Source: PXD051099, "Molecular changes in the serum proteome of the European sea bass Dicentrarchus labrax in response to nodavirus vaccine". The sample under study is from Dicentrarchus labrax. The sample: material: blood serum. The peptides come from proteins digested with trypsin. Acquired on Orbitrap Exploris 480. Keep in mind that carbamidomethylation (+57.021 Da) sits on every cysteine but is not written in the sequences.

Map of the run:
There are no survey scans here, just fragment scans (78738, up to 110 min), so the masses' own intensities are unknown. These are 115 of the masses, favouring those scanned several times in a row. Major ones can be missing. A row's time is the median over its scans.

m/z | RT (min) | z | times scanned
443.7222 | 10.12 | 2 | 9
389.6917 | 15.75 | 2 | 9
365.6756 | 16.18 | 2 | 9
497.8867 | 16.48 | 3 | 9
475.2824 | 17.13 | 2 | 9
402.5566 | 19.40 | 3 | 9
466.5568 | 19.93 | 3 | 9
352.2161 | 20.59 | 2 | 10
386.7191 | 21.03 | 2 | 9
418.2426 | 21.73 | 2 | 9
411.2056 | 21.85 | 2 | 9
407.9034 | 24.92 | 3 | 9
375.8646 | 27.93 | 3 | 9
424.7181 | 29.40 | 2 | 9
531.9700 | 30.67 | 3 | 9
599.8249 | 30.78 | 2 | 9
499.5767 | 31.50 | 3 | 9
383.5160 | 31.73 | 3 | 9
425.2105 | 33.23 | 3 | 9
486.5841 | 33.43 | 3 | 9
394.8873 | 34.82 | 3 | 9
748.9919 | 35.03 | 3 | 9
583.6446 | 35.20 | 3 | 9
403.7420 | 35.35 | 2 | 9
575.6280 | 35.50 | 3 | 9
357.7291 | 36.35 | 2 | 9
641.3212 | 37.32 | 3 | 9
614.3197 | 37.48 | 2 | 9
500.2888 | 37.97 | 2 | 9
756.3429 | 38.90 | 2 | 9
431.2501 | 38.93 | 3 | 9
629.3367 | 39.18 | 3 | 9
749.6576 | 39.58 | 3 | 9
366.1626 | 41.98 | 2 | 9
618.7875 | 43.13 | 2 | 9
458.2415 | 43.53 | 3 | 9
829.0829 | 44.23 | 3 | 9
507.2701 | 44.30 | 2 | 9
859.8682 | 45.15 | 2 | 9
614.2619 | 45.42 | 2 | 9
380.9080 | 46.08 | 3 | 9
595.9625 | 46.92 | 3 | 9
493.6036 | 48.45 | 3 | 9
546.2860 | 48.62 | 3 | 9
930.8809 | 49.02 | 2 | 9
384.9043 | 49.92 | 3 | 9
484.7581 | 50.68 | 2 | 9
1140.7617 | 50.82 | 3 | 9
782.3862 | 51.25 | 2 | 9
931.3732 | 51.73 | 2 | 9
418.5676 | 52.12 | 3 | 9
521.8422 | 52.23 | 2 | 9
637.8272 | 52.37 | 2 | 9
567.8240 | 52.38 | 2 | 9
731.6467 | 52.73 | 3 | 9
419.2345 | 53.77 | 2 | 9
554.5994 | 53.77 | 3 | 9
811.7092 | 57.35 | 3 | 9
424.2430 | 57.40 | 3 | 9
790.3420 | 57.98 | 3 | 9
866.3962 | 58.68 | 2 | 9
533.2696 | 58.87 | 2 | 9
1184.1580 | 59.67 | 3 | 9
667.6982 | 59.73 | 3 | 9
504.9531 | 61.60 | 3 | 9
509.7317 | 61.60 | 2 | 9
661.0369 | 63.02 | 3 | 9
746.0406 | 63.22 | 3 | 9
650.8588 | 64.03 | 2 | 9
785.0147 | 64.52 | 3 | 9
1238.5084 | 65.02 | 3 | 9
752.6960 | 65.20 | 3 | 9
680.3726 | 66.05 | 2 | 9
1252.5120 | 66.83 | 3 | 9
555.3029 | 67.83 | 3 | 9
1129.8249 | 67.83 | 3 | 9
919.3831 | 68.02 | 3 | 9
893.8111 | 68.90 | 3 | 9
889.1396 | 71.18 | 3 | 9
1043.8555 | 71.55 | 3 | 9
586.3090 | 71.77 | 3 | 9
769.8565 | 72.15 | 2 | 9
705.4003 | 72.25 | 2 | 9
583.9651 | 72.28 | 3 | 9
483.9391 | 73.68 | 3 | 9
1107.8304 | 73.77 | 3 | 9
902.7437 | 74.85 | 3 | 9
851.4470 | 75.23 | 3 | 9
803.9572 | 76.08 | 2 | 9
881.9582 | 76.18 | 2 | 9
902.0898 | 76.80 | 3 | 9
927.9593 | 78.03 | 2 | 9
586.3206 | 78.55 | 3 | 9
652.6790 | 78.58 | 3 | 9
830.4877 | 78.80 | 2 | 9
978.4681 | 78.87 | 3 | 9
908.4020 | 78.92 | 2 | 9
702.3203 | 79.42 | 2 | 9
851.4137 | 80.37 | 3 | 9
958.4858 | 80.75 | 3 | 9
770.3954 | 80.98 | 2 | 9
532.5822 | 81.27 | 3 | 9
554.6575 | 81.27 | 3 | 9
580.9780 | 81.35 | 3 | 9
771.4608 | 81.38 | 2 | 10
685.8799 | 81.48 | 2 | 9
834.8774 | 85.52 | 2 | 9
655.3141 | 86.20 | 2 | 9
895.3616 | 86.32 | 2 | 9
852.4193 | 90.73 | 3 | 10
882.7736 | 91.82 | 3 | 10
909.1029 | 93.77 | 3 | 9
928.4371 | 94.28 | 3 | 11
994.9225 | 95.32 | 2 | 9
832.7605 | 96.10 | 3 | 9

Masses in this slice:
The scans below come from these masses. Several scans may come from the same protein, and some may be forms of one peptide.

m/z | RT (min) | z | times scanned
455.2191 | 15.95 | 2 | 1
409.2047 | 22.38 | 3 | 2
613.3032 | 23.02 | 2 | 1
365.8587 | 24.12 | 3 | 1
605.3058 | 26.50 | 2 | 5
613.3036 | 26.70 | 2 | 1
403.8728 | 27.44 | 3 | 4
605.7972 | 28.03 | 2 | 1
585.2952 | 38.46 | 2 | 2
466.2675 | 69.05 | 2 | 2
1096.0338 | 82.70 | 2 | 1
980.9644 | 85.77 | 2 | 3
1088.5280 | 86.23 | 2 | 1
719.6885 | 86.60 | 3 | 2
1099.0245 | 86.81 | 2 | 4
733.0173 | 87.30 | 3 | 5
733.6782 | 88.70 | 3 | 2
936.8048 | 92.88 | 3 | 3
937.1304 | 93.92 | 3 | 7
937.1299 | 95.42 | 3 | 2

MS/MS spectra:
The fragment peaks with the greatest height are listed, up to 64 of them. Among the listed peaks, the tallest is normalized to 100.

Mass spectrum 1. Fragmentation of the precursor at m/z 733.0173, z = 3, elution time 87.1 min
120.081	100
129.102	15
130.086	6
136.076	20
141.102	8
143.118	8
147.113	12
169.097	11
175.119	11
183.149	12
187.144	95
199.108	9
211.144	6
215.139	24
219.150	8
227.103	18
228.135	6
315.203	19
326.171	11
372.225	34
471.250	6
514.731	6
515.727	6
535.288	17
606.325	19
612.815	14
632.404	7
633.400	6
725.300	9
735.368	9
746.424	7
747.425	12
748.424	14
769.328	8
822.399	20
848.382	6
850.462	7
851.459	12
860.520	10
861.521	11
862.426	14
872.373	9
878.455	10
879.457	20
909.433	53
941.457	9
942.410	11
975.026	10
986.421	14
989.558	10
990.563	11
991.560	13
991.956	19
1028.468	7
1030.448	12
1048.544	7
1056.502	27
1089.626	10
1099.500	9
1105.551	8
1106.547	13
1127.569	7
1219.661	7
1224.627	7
Candidates, best first:
1) TLTSVQDFNLFSSEAYGPAK + a sodium ion in place of a proton (+21.982 Da) (site open), good
Ion assignments: 120.08 imm(F), 129.10 y1-H2O, 130.09 y1-NH3, 136.08 imm(Y), 141.10 internal PA-CO, 147.11 y1, 169.10 internal PA, 187.14 a2, 215.14 b2, 228.14 internal VQ, 315.20 y3, 372.23 y4, 535.29 y5, 606.33 y6, 735.37 y7, 822.40 y8, 848.38 y15++, 909.43 y9, 991.96 y18++, 1028.47 b9, 1056.50 y10

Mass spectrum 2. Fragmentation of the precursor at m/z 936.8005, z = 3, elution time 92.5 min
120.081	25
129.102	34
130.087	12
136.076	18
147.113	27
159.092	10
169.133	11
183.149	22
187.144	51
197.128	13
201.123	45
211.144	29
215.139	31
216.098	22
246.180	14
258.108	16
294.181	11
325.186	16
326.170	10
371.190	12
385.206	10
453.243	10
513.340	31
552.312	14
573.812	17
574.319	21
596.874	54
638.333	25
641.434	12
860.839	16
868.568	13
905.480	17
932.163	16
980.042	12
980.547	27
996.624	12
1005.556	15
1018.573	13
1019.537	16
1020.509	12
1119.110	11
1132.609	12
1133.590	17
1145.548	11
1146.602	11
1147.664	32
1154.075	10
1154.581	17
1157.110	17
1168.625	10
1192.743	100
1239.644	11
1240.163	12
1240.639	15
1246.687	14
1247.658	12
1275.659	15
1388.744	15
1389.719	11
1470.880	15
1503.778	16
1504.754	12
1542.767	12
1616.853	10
Compared with scan 1, the neutral mass is about 611.35 Da heavier. The peaks in common include that scan's b2 and y1. Moved by the same mass, divided by the ion's charge: scan 1's y15++ to 1154.08 (y20++ here).
Candidates, best first:
1) TLTSVQDFNLFSSEAYGPAKNLMFK, good
Ion assignments: 120.08 imm(F), 129.10 y1-H2O, 130.09 y1-NH3, 136.08 imm(Y), 147.11 y1, 187.14 a2, 197.13 b2-H2O, 215.14 b2, 294.18 y2, 385.21 b4-H2O, 1005.56 y9, 1145.55 y20-NH3++, 1154.08 y20++, 1154.58 y20++ M+1, 1168.63 y10, 1239.64 y11, 1240.64 y11 M+1, 1542.77 y14

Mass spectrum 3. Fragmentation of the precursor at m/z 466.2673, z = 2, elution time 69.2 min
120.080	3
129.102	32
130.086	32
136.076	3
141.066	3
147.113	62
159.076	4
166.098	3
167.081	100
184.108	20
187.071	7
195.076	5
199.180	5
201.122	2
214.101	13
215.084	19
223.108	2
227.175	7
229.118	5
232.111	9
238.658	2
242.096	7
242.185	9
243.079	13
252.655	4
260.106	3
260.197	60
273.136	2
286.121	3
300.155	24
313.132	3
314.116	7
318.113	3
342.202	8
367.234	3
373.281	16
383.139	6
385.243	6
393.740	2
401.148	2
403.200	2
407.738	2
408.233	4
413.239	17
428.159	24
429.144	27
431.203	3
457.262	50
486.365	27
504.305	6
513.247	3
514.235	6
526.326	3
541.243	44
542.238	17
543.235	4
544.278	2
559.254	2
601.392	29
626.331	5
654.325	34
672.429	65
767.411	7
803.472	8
Candidates, best first:
1) QMADLILK, firm
Ion assignments: 129.10 y1-H2O, 130.09 y1-NH3, 147.11 y1, 159.08 internal AD-CO, 187.07 internal AD, 199.18 internal LI-CO, 201.12 internal DL-CO, 227.18 internal LI, 229.12 internal DL, 232.11 a2, 242.10 b2-H2O, 242.19 y2-H2O, 243.08 b2-NH3, 260.11 b2, 260.20 y2, 300.16 internal ADL, 313.13 b3-H2O, 314.12 b3-NH3, 318.11 internal MAD, 342.20 internal DLI, 373.28 y3, 413.24 internal ADLI, 428.16 b4-H2O, 429.14 b4-NH3, 457.26 precursor-H2O++, 486.37 y4, 541.24 b5-H2O, 559.25 b5, 601.39 y5, 654.33 b6-H2O, 672.43 y6, 767.41 b7-H2O, 803.47 y7

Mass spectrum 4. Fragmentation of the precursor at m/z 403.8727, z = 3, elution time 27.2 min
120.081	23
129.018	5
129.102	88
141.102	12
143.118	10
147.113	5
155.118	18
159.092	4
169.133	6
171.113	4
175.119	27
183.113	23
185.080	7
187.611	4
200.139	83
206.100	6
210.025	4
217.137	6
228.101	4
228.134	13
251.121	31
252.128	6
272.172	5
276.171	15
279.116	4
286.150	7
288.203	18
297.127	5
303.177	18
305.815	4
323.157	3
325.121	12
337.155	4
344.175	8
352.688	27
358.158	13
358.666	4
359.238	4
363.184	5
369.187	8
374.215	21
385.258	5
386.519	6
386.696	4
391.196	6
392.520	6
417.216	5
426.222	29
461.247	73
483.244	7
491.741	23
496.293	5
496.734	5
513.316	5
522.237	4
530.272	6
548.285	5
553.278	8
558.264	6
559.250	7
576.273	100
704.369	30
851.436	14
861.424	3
Candidates, best first:
1) NLMFKDSAQR, firm
Ion assignments: 120.08 imm(F), 175.12 y1, 187.61 y3++, 200.14 a2, 228.13 b2, 251.12 internal MF-CO, 276.17 internal FK, 279.12 internal MF, 286.15 y2-NH3, 303.18 y2, 344.18 y6-NH3++, 352.69 y6++, 374.22 y3, 391.20 internal FKD, 417.22 y7-H2O++, 426.22 y7++, 461.25 y4, 491.74 y8++, 522.24 internal MFKD, 548.29 y9++, 558.26 y5-H2O, 559.25 y5-NH3, 576.27 y5, 704.37 y6, 851.44 y7

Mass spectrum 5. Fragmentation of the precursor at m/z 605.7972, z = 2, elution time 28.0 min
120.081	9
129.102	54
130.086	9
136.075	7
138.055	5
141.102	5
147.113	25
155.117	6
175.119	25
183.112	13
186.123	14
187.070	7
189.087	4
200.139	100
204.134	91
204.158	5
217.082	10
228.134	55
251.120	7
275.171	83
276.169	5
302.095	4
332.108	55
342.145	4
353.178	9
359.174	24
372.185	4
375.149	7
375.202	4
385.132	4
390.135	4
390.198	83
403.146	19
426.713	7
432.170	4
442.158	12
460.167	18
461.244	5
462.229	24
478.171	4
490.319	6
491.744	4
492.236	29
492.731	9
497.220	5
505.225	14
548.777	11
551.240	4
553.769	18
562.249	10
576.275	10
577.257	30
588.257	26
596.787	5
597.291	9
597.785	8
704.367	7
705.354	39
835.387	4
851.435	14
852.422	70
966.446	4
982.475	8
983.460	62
Compared with scan 4, this peptide measures about 0.98 Da heavier. Recurring here: scan 4's b2 and y1. Shifted by that mass, divided by the ion's charge: scan 4's y3 to 375.20, y4 to 462.23, y5 to 577.26, y6 to 705.35, y6++ to 353.18.
Candidates, best first:
1) NLMFKDSAQ(+0.98)R, firm
Ion assignments: 120.08 imm(F), 175.12 y1, 200.14 a2, 228.13 b2, 276.17 internal FK, 342.15 b3-NH3, 353.18 y6++, 359.17 b3, 375.20 y3, 403.15 internal DSAQ(+0.98), 426.71 y7++, 462.23 y4, 492.24 y8++, 548.78 y9++, 577.26 y5, 596.79 precursor-H2O++, 705.35 y6, 835.39 y7-NH3, 852.42 y7, 983.46 y8

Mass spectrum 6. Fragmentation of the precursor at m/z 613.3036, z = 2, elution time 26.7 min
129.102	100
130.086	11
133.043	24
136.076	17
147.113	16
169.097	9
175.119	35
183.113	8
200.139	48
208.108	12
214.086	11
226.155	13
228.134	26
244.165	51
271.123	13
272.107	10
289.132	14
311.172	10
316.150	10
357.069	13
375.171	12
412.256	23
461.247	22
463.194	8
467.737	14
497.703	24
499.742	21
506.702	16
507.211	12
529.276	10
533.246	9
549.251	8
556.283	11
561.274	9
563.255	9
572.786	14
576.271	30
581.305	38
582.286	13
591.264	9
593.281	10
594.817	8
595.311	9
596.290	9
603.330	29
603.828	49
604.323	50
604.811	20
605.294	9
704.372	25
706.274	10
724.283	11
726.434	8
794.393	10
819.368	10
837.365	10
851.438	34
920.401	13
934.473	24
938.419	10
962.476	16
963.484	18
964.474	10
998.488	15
Compared with scan 4, the neutral mass is about 16.00 Da heavier. Recurring here: scan 4's b2, y1, y4, y5, y6 and y7. Moved by the same mass, divided by the ion's charge: that scan's y8++ to 499.74, y9++ to 556.28.
Candidates, best first:
1) NLM(+15.99)FKDSAQR, firm
Ion assignments: 175.12 y1, 200.14 a2, 228.13 b2, 311.17 b3-CH4SO, 375.17 b3, 461.25 y4, 499.74 y8++, 556.28 y9++, 576.27 y5, 581.31 precursor-CH4SO++, 704.37 y6, 851.44 y7, 934.47 y8-CH4SO, 998.49 y8

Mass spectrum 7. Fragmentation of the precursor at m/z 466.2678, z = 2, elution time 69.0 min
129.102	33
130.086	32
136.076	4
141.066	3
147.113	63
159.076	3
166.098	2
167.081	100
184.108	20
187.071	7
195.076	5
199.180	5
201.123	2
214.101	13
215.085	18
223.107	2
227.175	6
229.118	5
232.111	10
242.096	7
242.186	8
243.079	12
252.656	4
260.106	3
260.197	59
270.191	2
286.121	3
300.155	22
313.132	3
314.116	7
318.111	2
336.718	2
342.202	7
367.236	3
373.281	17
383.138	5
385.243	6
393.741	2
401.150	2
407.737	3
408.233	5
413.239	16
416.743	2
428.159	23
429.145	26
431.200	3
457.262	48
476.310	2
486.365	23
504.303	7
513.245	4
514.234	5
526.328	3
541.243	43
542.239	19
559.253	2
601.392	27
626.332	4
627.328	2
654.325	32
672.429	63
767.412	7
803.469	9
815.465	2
The same precursor as scan 3 and at about the same time. Recurring here: scan 3's b5, y1, y2, y3, y4, y5, y6 and y7.
Candidates, best first:
1) QMADLILK, firm
Ion assignments: 129.10 y1-H2O, 130.09 y1-NH3, 147.11 y1, 159.08 internal AD-CO, 187.07 internal AD, 199.18 internal LI-CO, 201.12 internal DL-CO, 227.18 internal LI, 229.12 internal DL, 232.11 a2, 242.10 b2-H2O, 242.19 y2-H2O, 243.08 b2-NH3, 260.11 b2, 260.20 y2, 300.16 internal ADL, 313.13 b3-H2O, 314.12 b3-NH3, 318.11 internal MAD, 336.72 y6++, 342.20 internal DLI, 373.28 y3, 413.24 internal ADLI, 428.16 b4-H2O, 429.15 b4-NH3, 457.26 precursor-H2O++, 486.37 y4, 541.24 b5-H2O, 559.25 b5, 601.39 y5, 654.33 b6-H2O, 672.43 y6, 767.41 b7-H2O, 803.47 y7

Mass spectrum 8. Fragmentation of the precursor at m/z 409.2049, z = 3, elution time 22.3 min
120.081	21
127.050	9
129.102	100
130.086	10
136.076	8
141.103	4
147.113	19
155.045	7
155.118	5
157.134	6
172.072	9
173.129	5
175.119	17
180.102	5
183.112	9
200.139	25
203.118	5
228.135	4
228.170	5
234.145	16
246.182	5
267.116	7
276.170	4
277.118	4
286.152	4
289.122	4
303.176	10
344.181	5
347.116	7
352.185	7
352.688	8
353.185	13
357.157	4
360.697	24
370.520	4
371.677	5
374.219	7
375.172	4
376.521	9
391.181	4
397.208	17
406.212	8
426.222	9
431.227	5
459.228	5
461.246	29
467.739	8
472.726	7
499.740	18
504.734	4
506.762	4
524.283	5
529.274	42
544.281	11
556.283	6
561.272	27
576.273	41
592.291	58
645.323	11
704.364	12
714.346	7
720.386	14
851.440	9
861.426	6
The same neutral mass as scan 6, in a different charge state, but 4 min earlier. The peaks in common include that scan's b3, y1, y4, y5, y6, y7, y8++ and y9++.
Candidates, best first:
1) NLM(+15.99)FKDSAQR, firm
Ion assignments: 120.08 imm(F), 175.12 y1, 200.14 a2, 228.14 b2, 286.15 y2-NH3, 303.18 y2, 352.69 y6++, 357.16 b3-H2O, 374.22 y3, 375.17 b3, 426.22 y7++, 461.25 y4, 467.74 y8-CH4SO++, 499.74 y8++, 524.28 y9-CH4SO++, 556.28 y9++, 576.27 y5, 704.36 y6, 851.44 y7

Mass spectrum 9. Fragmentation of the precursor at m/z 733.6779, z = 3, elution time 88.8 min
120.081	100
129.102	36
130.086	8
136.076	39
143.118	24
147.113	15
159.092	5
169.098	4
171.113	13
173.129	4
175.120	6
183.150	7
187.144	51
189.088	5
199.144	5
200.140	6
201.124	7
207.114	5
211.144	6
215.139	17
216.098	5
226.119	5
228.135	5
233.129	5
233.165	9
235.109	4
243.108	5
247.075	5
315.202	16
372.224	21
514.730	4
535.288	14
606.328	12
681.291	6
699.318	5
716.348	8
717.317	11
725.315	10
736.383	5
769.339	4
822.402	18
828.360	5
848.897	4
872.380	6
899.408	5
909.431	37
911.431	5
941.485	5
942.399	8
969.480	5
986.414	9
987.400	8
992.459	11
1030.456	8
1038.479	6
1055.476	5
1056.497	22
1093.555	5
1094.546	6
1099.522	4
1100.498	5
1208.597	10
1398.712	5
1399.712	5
Compared with scan 1, the neutral mass is about 1.98 Da heavier. The peaks in common include scan 1's y1, y3, y4, y5, y6, y8, y9 and y10.
Candidates, best first:
1) TLTSVQDFNLFSSEAYGPAK plus an aluminium ion in place of three protons (+23.958 Da), site not determined, good
Ion assignments: 120.08 imm(F), 129.10 y1-H2O, 130.09 y1-NH3, 136.08 imm(Y), 147.11 y1, 169.10 internal PA, 187.14 a2, 189.09 internal TS, 200.14 y2-H2O, 201.12 y2-NH3, 207.11 internal FS-CO, 215.14 b2, 226.12 internal GPA, 228.14 internal VQ, 235.11 internal FS, 315.20 y3, 372.22 y4, 535.29 y5, 606.33 y6, 822.40 y8, 909.43 y9, 1056.50 y10

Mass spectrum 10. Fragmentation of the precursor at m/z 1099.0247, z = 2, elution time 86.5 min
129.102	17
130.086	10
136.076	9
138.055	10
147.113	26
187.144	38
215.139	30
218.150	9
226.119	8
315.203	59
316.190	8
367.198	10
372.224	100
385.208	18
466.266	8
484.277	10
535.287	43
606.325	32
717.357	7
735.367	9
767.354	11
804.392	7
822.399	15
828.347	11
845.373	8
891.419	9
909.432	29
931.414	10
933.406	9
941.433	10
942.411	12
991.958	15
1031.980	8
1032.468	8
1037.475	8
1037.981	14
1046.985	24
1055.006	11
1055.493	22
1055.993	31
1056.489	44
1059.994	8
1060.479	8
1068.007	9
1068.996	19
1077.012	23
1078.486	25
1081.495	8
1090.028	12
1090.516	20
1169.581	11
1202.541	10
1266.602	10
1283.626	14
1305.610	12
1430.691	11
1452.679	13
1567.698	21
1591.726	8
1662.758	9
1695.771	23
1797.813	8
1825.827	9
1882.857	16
The same neutral mass as scan 1, at another charge. Shared peaks include scan 1's y3, y4, y5, y6, y7, y8, y9 and y18++.
Candidates, best first:
1) TLTSVQDFNLFSSEAYGPAK with a sodium ion in place of a proton (+21.982 Da); the site is not settled, good
Ion assignments: 129.10 y1-H2O, 130.09 y1-NH3, 136.08 imm(Y), 147.11 y1, 187.14 a2, 215.14 b2, 218.15 y2, 226.12 internal GPA, 315.20 y3, 316.19 b3, 372.22 y4, 385.21 b4-H2O, 484.28 b5-H2O, 535.29 y5, 606.33 y6, 717.36 y7-H2O, 735.37 y7, 767.35 b7, 804.39 y8-H2O, 822.40 y8, 891.42 y9-H2O, 909.43 y9, 941.43 y17++, 991.96 y18++, 1090.03 precursor-H2O++, 1090.52 precursor-NH3++, 1169.58 y11, 1266.60 y12-NH3, 1283.63 y12, 1430.69 y13, 1567.70 y14, 1591.73 b14, 1662.76 b15, 1695.77 y15, 1825.83 b16, 1882.86 b17

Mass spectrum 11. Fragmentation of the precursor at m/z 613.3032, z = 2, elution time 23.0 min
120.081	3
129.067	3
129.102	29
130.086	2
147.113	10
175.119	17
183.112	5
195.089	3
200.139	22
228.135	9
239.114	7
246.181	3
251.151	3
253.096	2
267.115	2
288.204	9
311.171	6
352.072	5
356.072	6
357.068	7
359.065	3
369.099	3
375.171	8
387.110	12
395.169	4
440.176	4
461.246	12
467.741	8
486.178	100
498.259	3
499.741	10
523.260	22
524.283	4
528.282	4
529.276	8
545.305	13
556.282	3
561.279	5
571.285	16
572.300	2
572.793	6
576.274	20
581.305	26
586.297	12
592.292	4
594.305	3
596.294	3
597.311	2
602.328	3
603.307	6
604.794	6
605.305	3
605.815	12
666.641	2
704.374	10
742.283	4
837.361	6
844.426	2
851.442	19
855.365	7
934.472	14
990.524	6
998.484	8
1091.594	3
The same precursor as scan 6, but 4 min earlier. Shared peaks include scan 6's y1, y4, y5, y6, y7, y8, y8++ and y9++.
Candidates, best first:
1) NLM(+15.99)FKDSAQR, firm
Ion assignments: 120.08 imm(F), 175.12 y1, 200.14 a2, 228.14 b2, 311.17 b3-CH4SO, 375.17 b3, 461.25 y4, 467.74 y8-CH4SO++, 499.74 y8++, 524.28 y9-CH4SO++, 556.28 y9++, 576.27 y5, 581.31 precursor-CH4SO++, 604.79 precursor-NH3++, 704.37 y6, 851.44 y7, 934.47 y8-CH4SO, 998.48 y8

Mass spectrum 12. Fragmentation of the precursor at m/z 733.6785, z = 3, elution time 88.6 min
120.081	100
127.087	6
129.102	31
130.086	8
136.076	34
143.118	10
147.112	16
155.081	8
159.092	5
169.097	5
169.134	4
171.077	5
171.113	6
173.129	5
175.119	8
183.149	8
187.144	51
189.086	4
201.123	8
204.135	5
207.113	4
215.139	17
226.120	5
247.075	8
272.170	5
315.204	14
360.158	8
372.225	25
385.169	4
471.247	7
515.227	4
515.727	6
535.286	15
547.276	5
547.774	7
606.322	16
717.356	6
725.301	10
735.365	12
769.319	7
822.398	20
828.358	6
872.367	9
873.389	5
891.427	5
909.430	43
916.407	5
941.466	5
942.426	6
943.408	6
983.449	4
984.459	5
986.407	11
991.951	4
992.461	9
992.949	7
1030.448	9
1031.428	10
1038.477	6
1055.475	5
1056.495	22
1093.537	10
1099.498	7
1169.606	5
Same precursor as scan 9 and at about the same time. The peaks in common include scan 9's y1, y3, y4, y5, y6, y8, y9 and y10.
Candidates, best first:
1) TLTSVQDFNLFSSEAYGPAK plus an aluminium ion in place of three protons (+23.958 Da), site not determined, good
Ion assignments: 120.08 imm(F), 127.09 internal GP-CO, 129.10 y1-H2O, 130.09 y1-NH3, 136.08 imm(Y), 147.11 y1, 155.08 internal GP, 169.10 internal PA, 171.08 internal TS-H2O, 187.14 a2, 189.09 internal TS, 201.12 y2-NH3, 215.14 b2, 226.12 internal GPA, 315.20 y3, 372.23 y4, 535.29 y5, 606.32 y6, 717.36 y7-H2O, 735.37 y7, 769.32 b7, 822.40 y8, 891.43 y9-H2O, 909.43 y9, 916.41 b8, 942.43 y17++, 992.95 y18++, 1030.45 b9, 1038.48 y10-H2O, 1056.50 y10

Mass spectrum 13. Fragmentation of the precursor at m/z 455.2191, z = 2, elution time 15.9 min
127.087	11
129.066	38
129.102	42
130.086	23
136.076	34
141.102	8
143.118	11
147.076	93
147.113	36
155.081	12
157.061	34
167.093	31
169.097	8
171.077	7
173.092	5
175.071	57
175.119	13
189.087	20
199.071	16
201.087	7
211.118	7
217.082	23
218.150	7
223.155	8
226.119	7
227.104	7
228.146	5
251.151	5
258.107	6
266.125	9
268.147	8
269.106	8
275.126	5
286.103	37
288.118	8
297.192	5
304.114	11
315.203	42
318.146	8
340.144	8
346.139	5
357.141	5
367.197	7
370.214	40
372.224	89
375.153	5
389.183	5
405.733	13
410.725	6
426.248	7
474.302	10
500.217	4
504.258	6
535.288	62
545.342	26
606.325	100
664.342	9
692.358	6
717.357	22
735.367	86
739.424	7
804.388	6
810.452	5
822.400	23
Against scan 1, this peptide measures about 1287.61 Da lighter. Recurring here: scan 1's y1, y3, y4, y5, y6, y7 and y8.
Candidates, best first:
1) SSEAYGPAK, firm
Ion assignments: 127.09 internal GP-CO, 129.10 y1-H2O, 130.09 y1-NH3, 136.08 imm(Y), 141.10 internal PA-CO, 147.08 a2, 147.11 y1, 155.08 internal GP, 157.06 b2-H2O, 169.10 internal PA, 173.09 internal EA-CO, 175.07 b2, 189.09 internal SE-CO, 199.07 internal SE-H2O, 201.09 internal EA, 217.08 internal SE, 218.15 y2, 226.12 internal GPA, 268.15 y5++, 286.10 b3-H2O, 288.12 internal SEA, 297.19 y3-H2O, 304.11 b3, 315.20 y3, 318.15 internal YGP, 357.14 b4-H2O, 372.22 y4, 375.15 b4, 389.18 internal AYGP, 535.29 y5, 606.33 y6, 717.36 y7-H2O, 735.37 y7, 804.39 y8-H2O, 822.40 y8

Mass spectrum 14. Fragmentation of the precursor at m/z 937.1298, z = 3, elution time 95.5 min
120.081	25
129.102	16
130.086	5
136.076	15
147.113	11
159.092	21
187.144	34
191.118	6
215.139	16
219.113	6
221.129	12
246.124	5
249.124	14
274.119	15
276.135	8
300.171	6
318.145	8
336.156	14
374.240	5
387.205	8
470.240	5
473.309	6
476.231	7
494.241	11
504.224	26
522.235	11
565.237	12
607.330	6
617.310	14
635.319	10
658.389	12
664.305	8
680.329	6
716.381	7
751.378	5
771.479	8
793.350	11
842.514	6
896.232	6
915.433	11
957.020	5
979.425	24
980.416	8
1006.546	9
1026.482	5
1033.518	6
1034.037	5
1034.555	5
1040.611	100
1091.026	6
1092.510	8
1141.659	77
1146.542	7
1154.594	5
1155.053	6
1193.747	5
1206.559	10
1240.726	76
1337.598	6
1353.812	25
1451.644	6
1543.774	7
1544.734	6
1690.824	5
Relative to scan 2, this peptide measures about 0.99 Da heavier. The peaks in common include that scan's b2 and y1. Shifted by that mass: scan 2's y9 to 1006.55, y14 to 1543.77.
Candidates, best first:
1) TLTSVQDFNLFSSEAYGPAKN(+0.98)LMFK, tentative
Ion assignments: 120.08 imm(F), 129.10 y1-H2O, 130.09 y1-NH3, 136.08 imm(Y), 147.11 y1, 187.14 a2, 215.14 b2, 1006.55 y9, 1543.77 y14, 1690.82 y15

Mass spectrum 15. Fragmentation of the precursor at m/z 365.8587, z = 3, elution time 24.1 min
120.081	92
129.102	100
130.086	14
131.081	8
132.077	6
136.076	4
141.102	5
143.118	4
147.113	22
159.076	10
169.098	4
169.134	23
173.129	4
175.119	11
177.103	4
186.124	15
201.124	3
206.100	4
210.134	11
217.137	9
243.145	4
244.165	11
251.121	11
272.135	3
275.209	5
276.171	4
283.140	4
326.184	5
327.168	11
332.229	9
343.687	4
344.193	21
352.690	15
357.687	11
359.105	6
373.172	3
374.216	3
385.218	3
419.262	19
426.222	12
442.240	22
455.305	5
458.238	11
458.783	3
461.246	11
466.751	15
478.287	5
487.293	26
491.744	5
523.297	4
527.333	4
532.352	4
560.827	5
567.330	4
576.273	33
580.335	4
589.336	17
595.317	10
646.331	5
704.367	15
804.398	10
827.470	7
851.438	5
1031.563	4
Relative to scan 4, this peptide measures about 114.04 Da lighter. The peaks in common include scan 4's y3, y4, y5, y6, y6++, y7, y7++ and y8++.
Candidates, best first:
1) LMFKDSAQR, firm
Ion assignments: 120.08 imm(F), 175.12 y1, 217.14 a2, 352.69 y6++, 374.22 y3, 426.22 y7++, 461.25 y4, 491.74 y8++, 576.27 y5, 704.37 y6, 851.44 y7

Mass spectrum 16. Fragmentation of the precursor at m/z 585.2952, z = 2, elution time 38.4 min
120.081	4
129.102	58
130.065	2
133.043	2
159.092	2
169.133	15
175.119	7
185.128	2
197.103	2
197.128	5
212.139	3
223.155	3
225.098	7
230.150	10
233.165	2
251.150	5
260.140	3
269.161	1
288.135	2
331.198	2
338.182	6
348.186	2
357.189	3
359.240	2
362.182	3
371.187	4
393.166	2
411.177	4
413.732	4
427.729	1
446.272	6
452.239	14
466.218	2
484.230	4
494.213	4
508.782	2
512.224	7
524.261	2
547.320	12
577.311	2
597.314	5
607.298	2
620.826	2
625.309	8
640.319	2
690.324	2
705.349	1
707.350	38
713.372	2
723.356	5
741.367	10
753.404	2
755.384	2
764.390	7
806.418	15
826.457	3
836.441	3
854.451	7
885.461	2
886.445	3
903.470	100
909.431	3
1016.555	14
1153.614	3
Candidates, best first: no peptide assigned

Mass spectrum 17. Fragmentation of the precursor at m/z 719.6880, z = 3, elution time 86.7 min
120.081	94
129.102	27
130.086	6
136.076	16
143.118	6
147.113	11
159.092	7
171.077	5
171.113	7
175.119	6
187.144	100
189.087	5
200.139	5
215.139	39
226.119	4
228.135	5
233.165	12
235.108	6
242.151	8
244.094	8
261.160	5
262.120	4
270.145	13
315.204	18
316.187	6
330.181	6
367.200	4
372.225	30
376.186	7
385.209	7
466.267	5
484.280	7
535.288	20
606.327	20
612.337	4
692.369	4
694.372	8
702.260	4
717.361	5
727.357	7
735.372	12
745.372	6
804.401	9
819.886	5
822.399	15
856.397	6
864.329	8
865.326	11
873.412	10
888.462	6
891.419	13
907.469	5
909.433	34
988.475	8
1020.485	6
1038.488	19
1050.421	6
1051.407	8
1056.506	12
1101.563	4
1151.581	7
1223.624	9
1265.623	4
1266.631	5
Compared with scan 1, the neutral mass is about 39.99 Da lighter. The peaks in common include scan 1's y3, y4, y5, y6, y7, y8, y9 and y10. Moved by the same mass: scan 1's b9 to 988.48.
Candidates, best first:
1) TLTS(-18.01)VQDFNLFSSEAYGPAK, tentative
2) TLTSVQDFNLFS(-18.01)SEAYGPAK, speculative
The doubt is over which residue is modified.
Ion assignments for the first candidate: 120.08 imm(F), 129.10 y1-H2O, 130.09 y1-NH3, 136.08 imm(Y), 147.11 y1, 171.08 internal TS(-18.01), 187.14 a2, 200.14 y2-H2O, 215.14 b2, 226.12 internal GPA, 228.14 internal VQ, 233.17 internal LF-CO, 235.11 internal FS, 244.09 internal QD, 261.16 internal LF, 262.12 internal FN, 270.15 internal TS(-18.01)V, 315.20 y3, 316.19 b3, 367.20 b4-H2O, 372.23 y4, 385.21 b4, 466.27 b5-H2O, 484.28 b5, 535.29 y5, 606.33 y6, 612.34 b6, 717.36 y7-H2O, 727.36 b7, 735.37 y7, 822.40 y8, 891.42 y9-H2O, 909.43 y9, 988.48 b9, 1038.49 y10-H2O, 1056.51 y10, 1101.56 b10, 1151.58 y11-H2O, 1265.62 y12-H2O, 1266.63 y12-H2O M+1

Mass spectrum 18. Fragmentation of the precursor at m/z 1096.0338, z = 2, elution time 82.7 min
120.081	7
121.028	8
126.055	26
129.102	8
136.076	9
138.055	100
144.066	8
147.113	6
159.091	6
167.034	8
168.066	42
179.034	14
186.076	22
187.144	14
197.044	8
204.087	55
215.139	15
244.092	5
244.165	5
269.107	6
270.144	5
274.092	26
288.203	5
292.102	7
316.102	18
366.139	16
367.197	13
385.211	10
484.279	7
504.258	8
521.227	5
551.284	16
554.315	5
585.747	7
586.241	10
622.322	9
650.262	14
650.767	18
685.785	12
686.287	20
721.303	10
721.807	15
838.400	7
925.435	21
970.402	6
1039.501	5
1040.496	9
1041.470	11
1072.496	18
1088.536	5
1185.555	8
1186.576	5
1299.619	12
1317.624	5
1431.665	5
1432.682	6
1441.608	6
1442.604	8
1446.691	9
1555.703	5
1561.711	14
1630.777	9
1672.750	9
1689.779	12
Relative to scan 10, the neutral mass is about 5.98 Da lighter. The peaks in common include scan 10's b2 and y1. Moved by the same mass: scan 10's y14 to 1561.71, y15 to 1689.78.
Candidates, best first:
1) TLTSVQDFNLFSSEAYGP(+15.99)AK, fair
Ion assignments: 120.08 imm(F), 129.10 y1-H2O, 136.08 imm(Y), 147.11 y1, 187.14 a2, 215.14 b2, 385.21 b4-H2O, 484.28 b5-H2O, 551.28 y5, 622.32 y6, 838.40 y8, 925.44 y9, 1072.50 y10, 1299.62 y12, 1446.69 y13, 1561.71 y14, 1672.75 y15-NH3, 1689.78 y15

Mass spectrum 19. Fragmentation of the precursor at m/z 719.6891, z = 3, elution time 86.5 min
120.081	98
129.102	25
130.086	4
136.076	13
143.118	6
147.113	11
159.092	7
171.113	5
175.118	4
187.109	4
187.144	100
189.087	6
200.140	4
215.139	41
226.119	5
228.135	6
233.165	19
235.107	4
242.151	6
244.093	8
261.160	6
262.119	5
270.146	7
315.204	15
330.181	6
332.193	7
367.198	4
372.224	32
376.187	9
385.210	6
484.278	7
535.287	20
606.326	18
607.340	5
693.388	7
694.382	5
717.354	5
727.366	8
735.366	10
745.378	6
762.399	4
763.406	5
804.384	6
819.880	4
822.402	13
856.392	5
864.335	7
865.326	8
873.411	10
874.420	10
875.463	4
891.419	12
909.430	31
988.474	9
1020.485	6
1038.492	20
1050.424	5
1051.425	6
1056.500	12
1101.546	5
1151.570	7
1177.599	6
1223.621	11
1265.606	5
Candidates, best first:
1) TLTSVQDFNLFS(-18.01)SEAYGPAK, tentative
2) TLTS(-18.01)VQDFNLFSSEAYGPAK, speculative
3) TLT(-18.01)SVQDFNLFSSEAYGPAK, speculative
The doubt is over which residue is modified.
Ion assignments for the first candidate: 120.08 imm(F), 129.10 y1-H2O, 130.09 y1-NH3, 136.08 imm(Y), 147.11 y1, 187.11 internal SV, 187.14 a2, 189.09 internal TS, 200.14 y2-H2O, 215.14 b2, 226.12 internal GPA, 228.14 internal VQ, 233.17 internal LF-CO, 235.11 internal AY, 244.09 internal QD, 261.16 internal LF, 262.12 internal FN, 315.20 y3, 330.18 internal LFS(-18.01), 372.22 y4, 385.21 b4-H2O, 484.28 b5-H2O, 535.29 y5, 606.33 y6, 717.35 y7-H2O, 727.37 b7-H2O, 735.37 y7, 745.38 b7, 804.38 y8-H2O, 819.88 y15-NH3++, 822.40 y8, 873.41 y9-H2O, 874.42 b8-H2O, 891.42 y9, 988.47 b9-H2O, 1020.49 y10-H2O, 1038.49 y10, 1101.55 b10-H2O, 1151.57 y11, 1265.61 y12

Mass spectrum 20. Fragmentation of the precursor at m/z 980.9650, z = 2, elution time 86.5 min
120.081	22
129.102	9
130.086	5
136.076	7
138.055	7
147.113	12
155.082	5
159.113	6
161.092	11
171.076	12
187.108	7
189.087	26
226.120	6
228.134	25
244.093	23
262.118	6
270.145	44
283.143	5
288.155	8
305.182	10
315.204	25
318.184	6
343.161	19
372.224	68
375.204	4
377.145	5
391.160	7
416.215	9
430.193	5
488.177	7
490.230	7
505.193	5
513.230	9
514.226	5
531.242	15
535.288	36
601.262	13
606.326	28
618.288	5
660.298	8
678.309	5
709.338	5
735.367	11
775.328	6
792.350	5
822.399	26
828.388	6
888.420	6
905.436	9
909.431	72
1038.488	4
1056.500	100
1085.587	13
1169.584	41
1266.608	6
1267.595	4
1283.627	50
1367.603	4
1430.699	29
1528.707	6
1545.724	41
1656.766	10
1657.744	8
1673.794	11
Relative to scan 13, this peptide measures about 1051.49 Da heavier. The peaks in common include scan 13's y1, y3, y4, y5, y6, y7 and y8.
Candidates, best first:
1) TSVQDFNLFSSEAYGPAK, firm
Ion assignments: 120.08 imm(F), 129.10 y1-H2O, 130.09 y1-NH3, 136.08 imm(Y), 147.11 y1, 155.08 internal GP, 159.11 internal SV-CO, 161.09 a2, 171.08 b2-H2O, 187.11 internal SV, 189.09 b2, 226.12 internal GPA, 228.13 internal VQ, 244.09 internal QD, 262.12 internal FN, 270.15 b3-H2O, 288.16 b3, 315.20 y3, 343.16 internal VQD, 372.22 y4, 375.20 internal FNL, 377.15 internal DFN, 391.16 internal QDF, 416.22 b4, 430.19 internal SVQD, 490.23 internal VQDF, 513.23 b5-H2O, 531.24 b5, 535.29 y5, 606.33 y6, 660.30 b6-H2O, 678.31 b6, 735.37 y7, 775.33 b7-NH3, 792.35 b7, 822.40 y8, 828.39 y15-H2O++, 905.44 b8, 909.43 y9, 1038.49 y10-H2O, 1056.50 y10, 1169.58 y11, 1266.61 y12-NH3, 1283.63 y12, 1430.70 y13, 1528.71 y14-NH3, 1545.72 y14, 1656.77 y15-NH3, 1673.79 y15

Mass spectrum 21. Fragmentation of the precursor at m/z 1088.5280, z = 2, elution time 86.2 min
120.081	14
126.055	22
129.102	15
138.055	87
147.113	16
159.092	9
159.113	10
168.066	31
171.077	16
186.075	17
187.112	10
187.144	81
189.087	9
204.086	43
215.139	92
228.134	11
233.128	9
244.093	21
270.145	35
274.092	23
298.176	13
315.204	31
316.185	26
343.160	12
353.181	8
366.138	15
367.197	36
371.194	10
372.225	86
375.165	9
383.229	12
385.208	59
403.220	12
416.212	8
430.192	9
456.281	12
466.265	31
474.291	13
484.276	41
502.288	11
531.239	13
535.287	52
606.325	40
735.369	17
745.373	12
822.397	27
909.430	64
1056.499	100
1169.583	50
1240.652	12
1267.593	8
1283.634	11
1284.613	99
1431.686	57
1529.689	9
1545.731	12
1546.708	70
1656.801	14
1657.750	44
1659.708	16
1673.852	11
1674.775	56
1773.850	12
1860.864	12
Compared with scan 1, this peptide measures about 20.99 Da lighter. Shared peaks include that scan's y3, y4, y5, y6, y7, y8, y9 and y10.
Candidates, best first:
1) TLTSVQDFN(+0.98)LFSSEAYGPAK, firm
Ion assignments: 120.08 imm(F), 129.10 y1-H2O, 147.11 y1, 171.08 internal TS-H2O, 187.14 a2, 189.09 internal TS, 215.14 b2, 228.13 internal VQ, 244.09 internal QD, 298.18 b3-H2O, 315.20 y3, 316.19 b3, 343.16 internal VQD, 372.23 y4, 385.21 b4-H2O, 403.22 b4, 416.21 internal TSVQ, 430.19 internal SVQD, 474.29 a5, 484.28 b5-H2O, 502.29 b5, 535.29 y5, 606.33 y6, 735.37 y7, 745.37 b7, 822.40 y8, 909.43 y9, 1056.50 y10, 1169.58 y11, 1267.59 y12-NH3, 1284.61 y12, 1431.69 y13, 1529.69 y14-NH3, 1546.71 y14, 1657.75 y15-NH3, 1674.78 y15, 1860.86 y17

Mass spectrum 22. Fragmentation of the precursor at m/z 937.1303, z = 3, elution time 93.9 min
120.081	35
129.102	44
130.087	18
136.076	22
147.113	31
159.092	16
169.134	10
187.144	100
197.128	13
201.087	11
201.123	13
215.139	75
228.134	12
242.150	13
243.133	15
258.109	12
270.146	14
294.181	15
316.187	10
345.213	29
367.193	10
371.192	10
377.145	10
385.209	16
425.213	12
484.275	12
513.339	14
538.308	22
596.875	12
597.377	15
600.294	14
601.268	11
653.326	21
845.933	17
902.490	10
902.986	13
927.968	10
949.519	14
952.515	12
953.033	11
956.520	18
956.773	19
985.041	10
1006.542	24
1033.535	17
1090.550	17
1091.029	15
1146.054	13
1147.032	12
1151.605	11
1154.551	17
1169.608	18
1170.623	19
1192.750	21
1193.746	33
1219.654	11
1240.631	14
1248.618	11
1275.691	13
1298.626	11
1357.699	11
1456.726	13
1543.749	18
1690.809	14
Relative to scan 2, the neutral mass is about 0.99 Da heavier. Recurring here: scan 2's b2, y1 and y2. Moved by the same mass, divided by the ion's charge: that scan's y9 to 1006.54, y10 to 1169.61, y11 to 1240.63, y14 to 1543.75, y20++ to 1154.55.
Candidates, best first:
1) TLTSVQDFNLFSSEAYGPAKN(+0.98)LMFK, firm
Ion assignments: 120.08 imm(F), 129.10 y1-H2O, 130.09 y1-NH3, 136.08 imm(Y), 147.11 y1, 187.14 a2, 197.13 b2-H2O, 201.09 internal EA, 215.14 b2, 228.13 internal VQ, 294.18 y2, 316.19 b3, 377.15 internal DFN, 385.21 b4-H2O, 484.28 b5-H2O, 538.31 y4, 653.33 y5, 949.52 y8, 1006.54 y9, 1146.05 y20-NH3++, 1154.55 y20++, 1169.61 y10, 1240.63 y11, 1248.62 b11-H2O, 1456.73 y13, 1543.75 y14, 1690.81 y15

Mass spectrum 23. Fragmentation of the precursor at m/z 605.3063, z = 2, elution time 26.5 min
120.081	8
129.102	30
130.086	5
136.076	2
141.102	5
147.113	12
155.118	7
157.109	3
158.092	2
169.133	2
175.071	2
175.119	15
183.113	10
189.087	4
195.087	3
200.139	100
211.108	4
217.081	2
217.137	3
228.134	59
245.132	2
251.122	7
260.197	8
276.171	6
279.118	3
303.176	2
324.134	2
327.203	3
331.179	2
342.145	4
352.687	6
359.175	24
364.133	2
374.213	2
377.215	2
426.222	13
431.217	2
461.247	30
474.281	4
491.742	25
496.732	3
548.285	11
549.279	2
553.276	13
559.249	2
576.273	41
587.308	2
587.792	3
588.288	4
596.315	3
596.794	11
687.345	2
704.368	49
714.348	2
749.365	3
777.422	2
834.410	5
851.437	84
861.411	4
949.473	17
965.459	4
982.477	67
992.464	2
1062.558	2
The same neutral mass as scan 4, in a different charge state. Shared peaks include scan 4's y4, y5, y6, y6++, y7, y7++, y8++ and y9++.
Candidates, best first:
1) NLMFKDSAQR, firm
Ion assignments: 120.08 imm(F), 157.11 y1-H2O, 158.09 y1-NH3, 175.12 y1, 200.14 a2, 211.11 b2-NH3, 217.14 internal LM-CO, 228.13 b2, 245.13 internal LM, 251.12 internal MF-CO, 276.17 internal FK, 279.12 internal MF, 303.18 y2, 331.18 a3, 342.15 b3-NH3, 352.69 y6++, 359.18 b3, 374.21 y3, 426.22 y7++, 461.25 y4, 491.74 y8++, 548.29 y9++, 559.25 y5-NH3, 576.27 y5, 596.79 precursor-NH3++, 687.35 y6-NH3, 704.37 y6, 749.37 b6, 834.41 y7-NH3, 851.44 y7, 965.46 y8-NH3, 982.48 y8

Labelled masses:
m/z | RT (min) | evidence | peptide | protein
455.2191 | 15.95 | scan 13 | SSEAYGPAK | Serotransferrin (A0A8C4EEN9)
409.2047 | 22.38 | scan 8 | NLM(+15.99)FKDSAQR | Serotransferrin (A0A8C4EEN9)
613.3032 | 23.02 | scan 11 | NLM(+15.99)FKDSAQR | Serotransferrin (A0A8C4EEN9)
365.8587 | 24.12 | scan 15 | LMFKDSAQR | Serotransferrin (A0A8C4EEN9)
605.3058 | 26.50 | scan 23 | NLMFKDSAQR | Serotransferrin (A0A8C4EEN9)
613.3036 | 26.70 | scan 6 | NLM(+15.99)FKDSAQR | Serotransferrin (A0A8C4EEN9)
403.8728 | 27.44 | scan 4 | NLMFKDSAQR | Serotransferrin (A0A8C4EEN9)
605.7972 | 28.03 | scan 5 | NLMFKDSAQ(+0.98)R | Serotransferrin (A0A8C4EEN9)
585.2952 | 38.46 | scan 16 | unlabelled | -
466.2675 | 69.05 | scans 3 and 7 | QMADLILK | Serotransferrin (A0A8C4EEN9)
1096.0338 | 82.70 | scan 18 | TLTSVQDFNLFSSEAYGP(+15.99)AK (uncertain) | Serotransferrin (A0A8C4EEN9), if the peptide is right
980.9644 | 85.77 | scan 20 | TSVQDFNLFSSEAYGPAK | Serotransferrin (A0A8C4EEN9)
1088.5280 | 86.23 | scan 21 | TLTSVQDFN(+0.98)LFSSEAYGPAK | Serotransferrin (A0A8C4EEN9)
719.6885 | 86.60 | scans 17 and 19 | TLTS(-18.01)VQDFNLFSSEAYGPAK (uncertain) | Serotransferrin (A0A8C4EEN9), if the peptide is right
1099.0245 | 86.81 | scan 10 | TLTSVQDFNLFSSEAYGPAK plus a sodium ion in place of a proton (+21.982 Da), site not determined | Serotransferrin (A0A8C4EEN9)
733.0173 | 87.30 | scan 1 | TLTSVQDFNLFSSEAYGPAK plus a sodium ion in place of a proton (+21.982 Da), site not determined | Serotransferrin (A0A8C4EEN9)
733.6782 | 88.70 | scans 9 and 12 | TLTSVQDFNLFSSEAYGPAK, carrying an aluminium ion in place of three protons (+23.958 Da) at an undetermined site | Serotransferrin (A0A8C4EEN9)
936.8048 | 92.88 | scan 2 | TLTSVQDFNLFSSEAYGPAKNLMFK | Serotransferrin (A0A8C4EEN9)
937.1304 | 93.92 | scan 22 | TLTSVQDFNLFSSEAYGPAKN(+0.98)LMFK | Serotransferrin (A0A8C4EEN9)
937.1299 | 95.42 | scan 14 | TLTSVQDFNLFSSEAYGPAKN(+0.98)LMFK (uncertain) | Serotransferrin (A0A8C4EEN9), if the peptide is right

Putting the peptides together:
- Scans 1, 2, 3, 4, 5, 6, 7, 8, 9, 10, 11, 12, 13, 15, 20, 21, 22 and 23: 7 peptides of Serotransferrin (A0A8C4EEN9). These scans cover residues 266-303 of its 685 residues. Scans 14, 17, 18 and 19 may belong here too.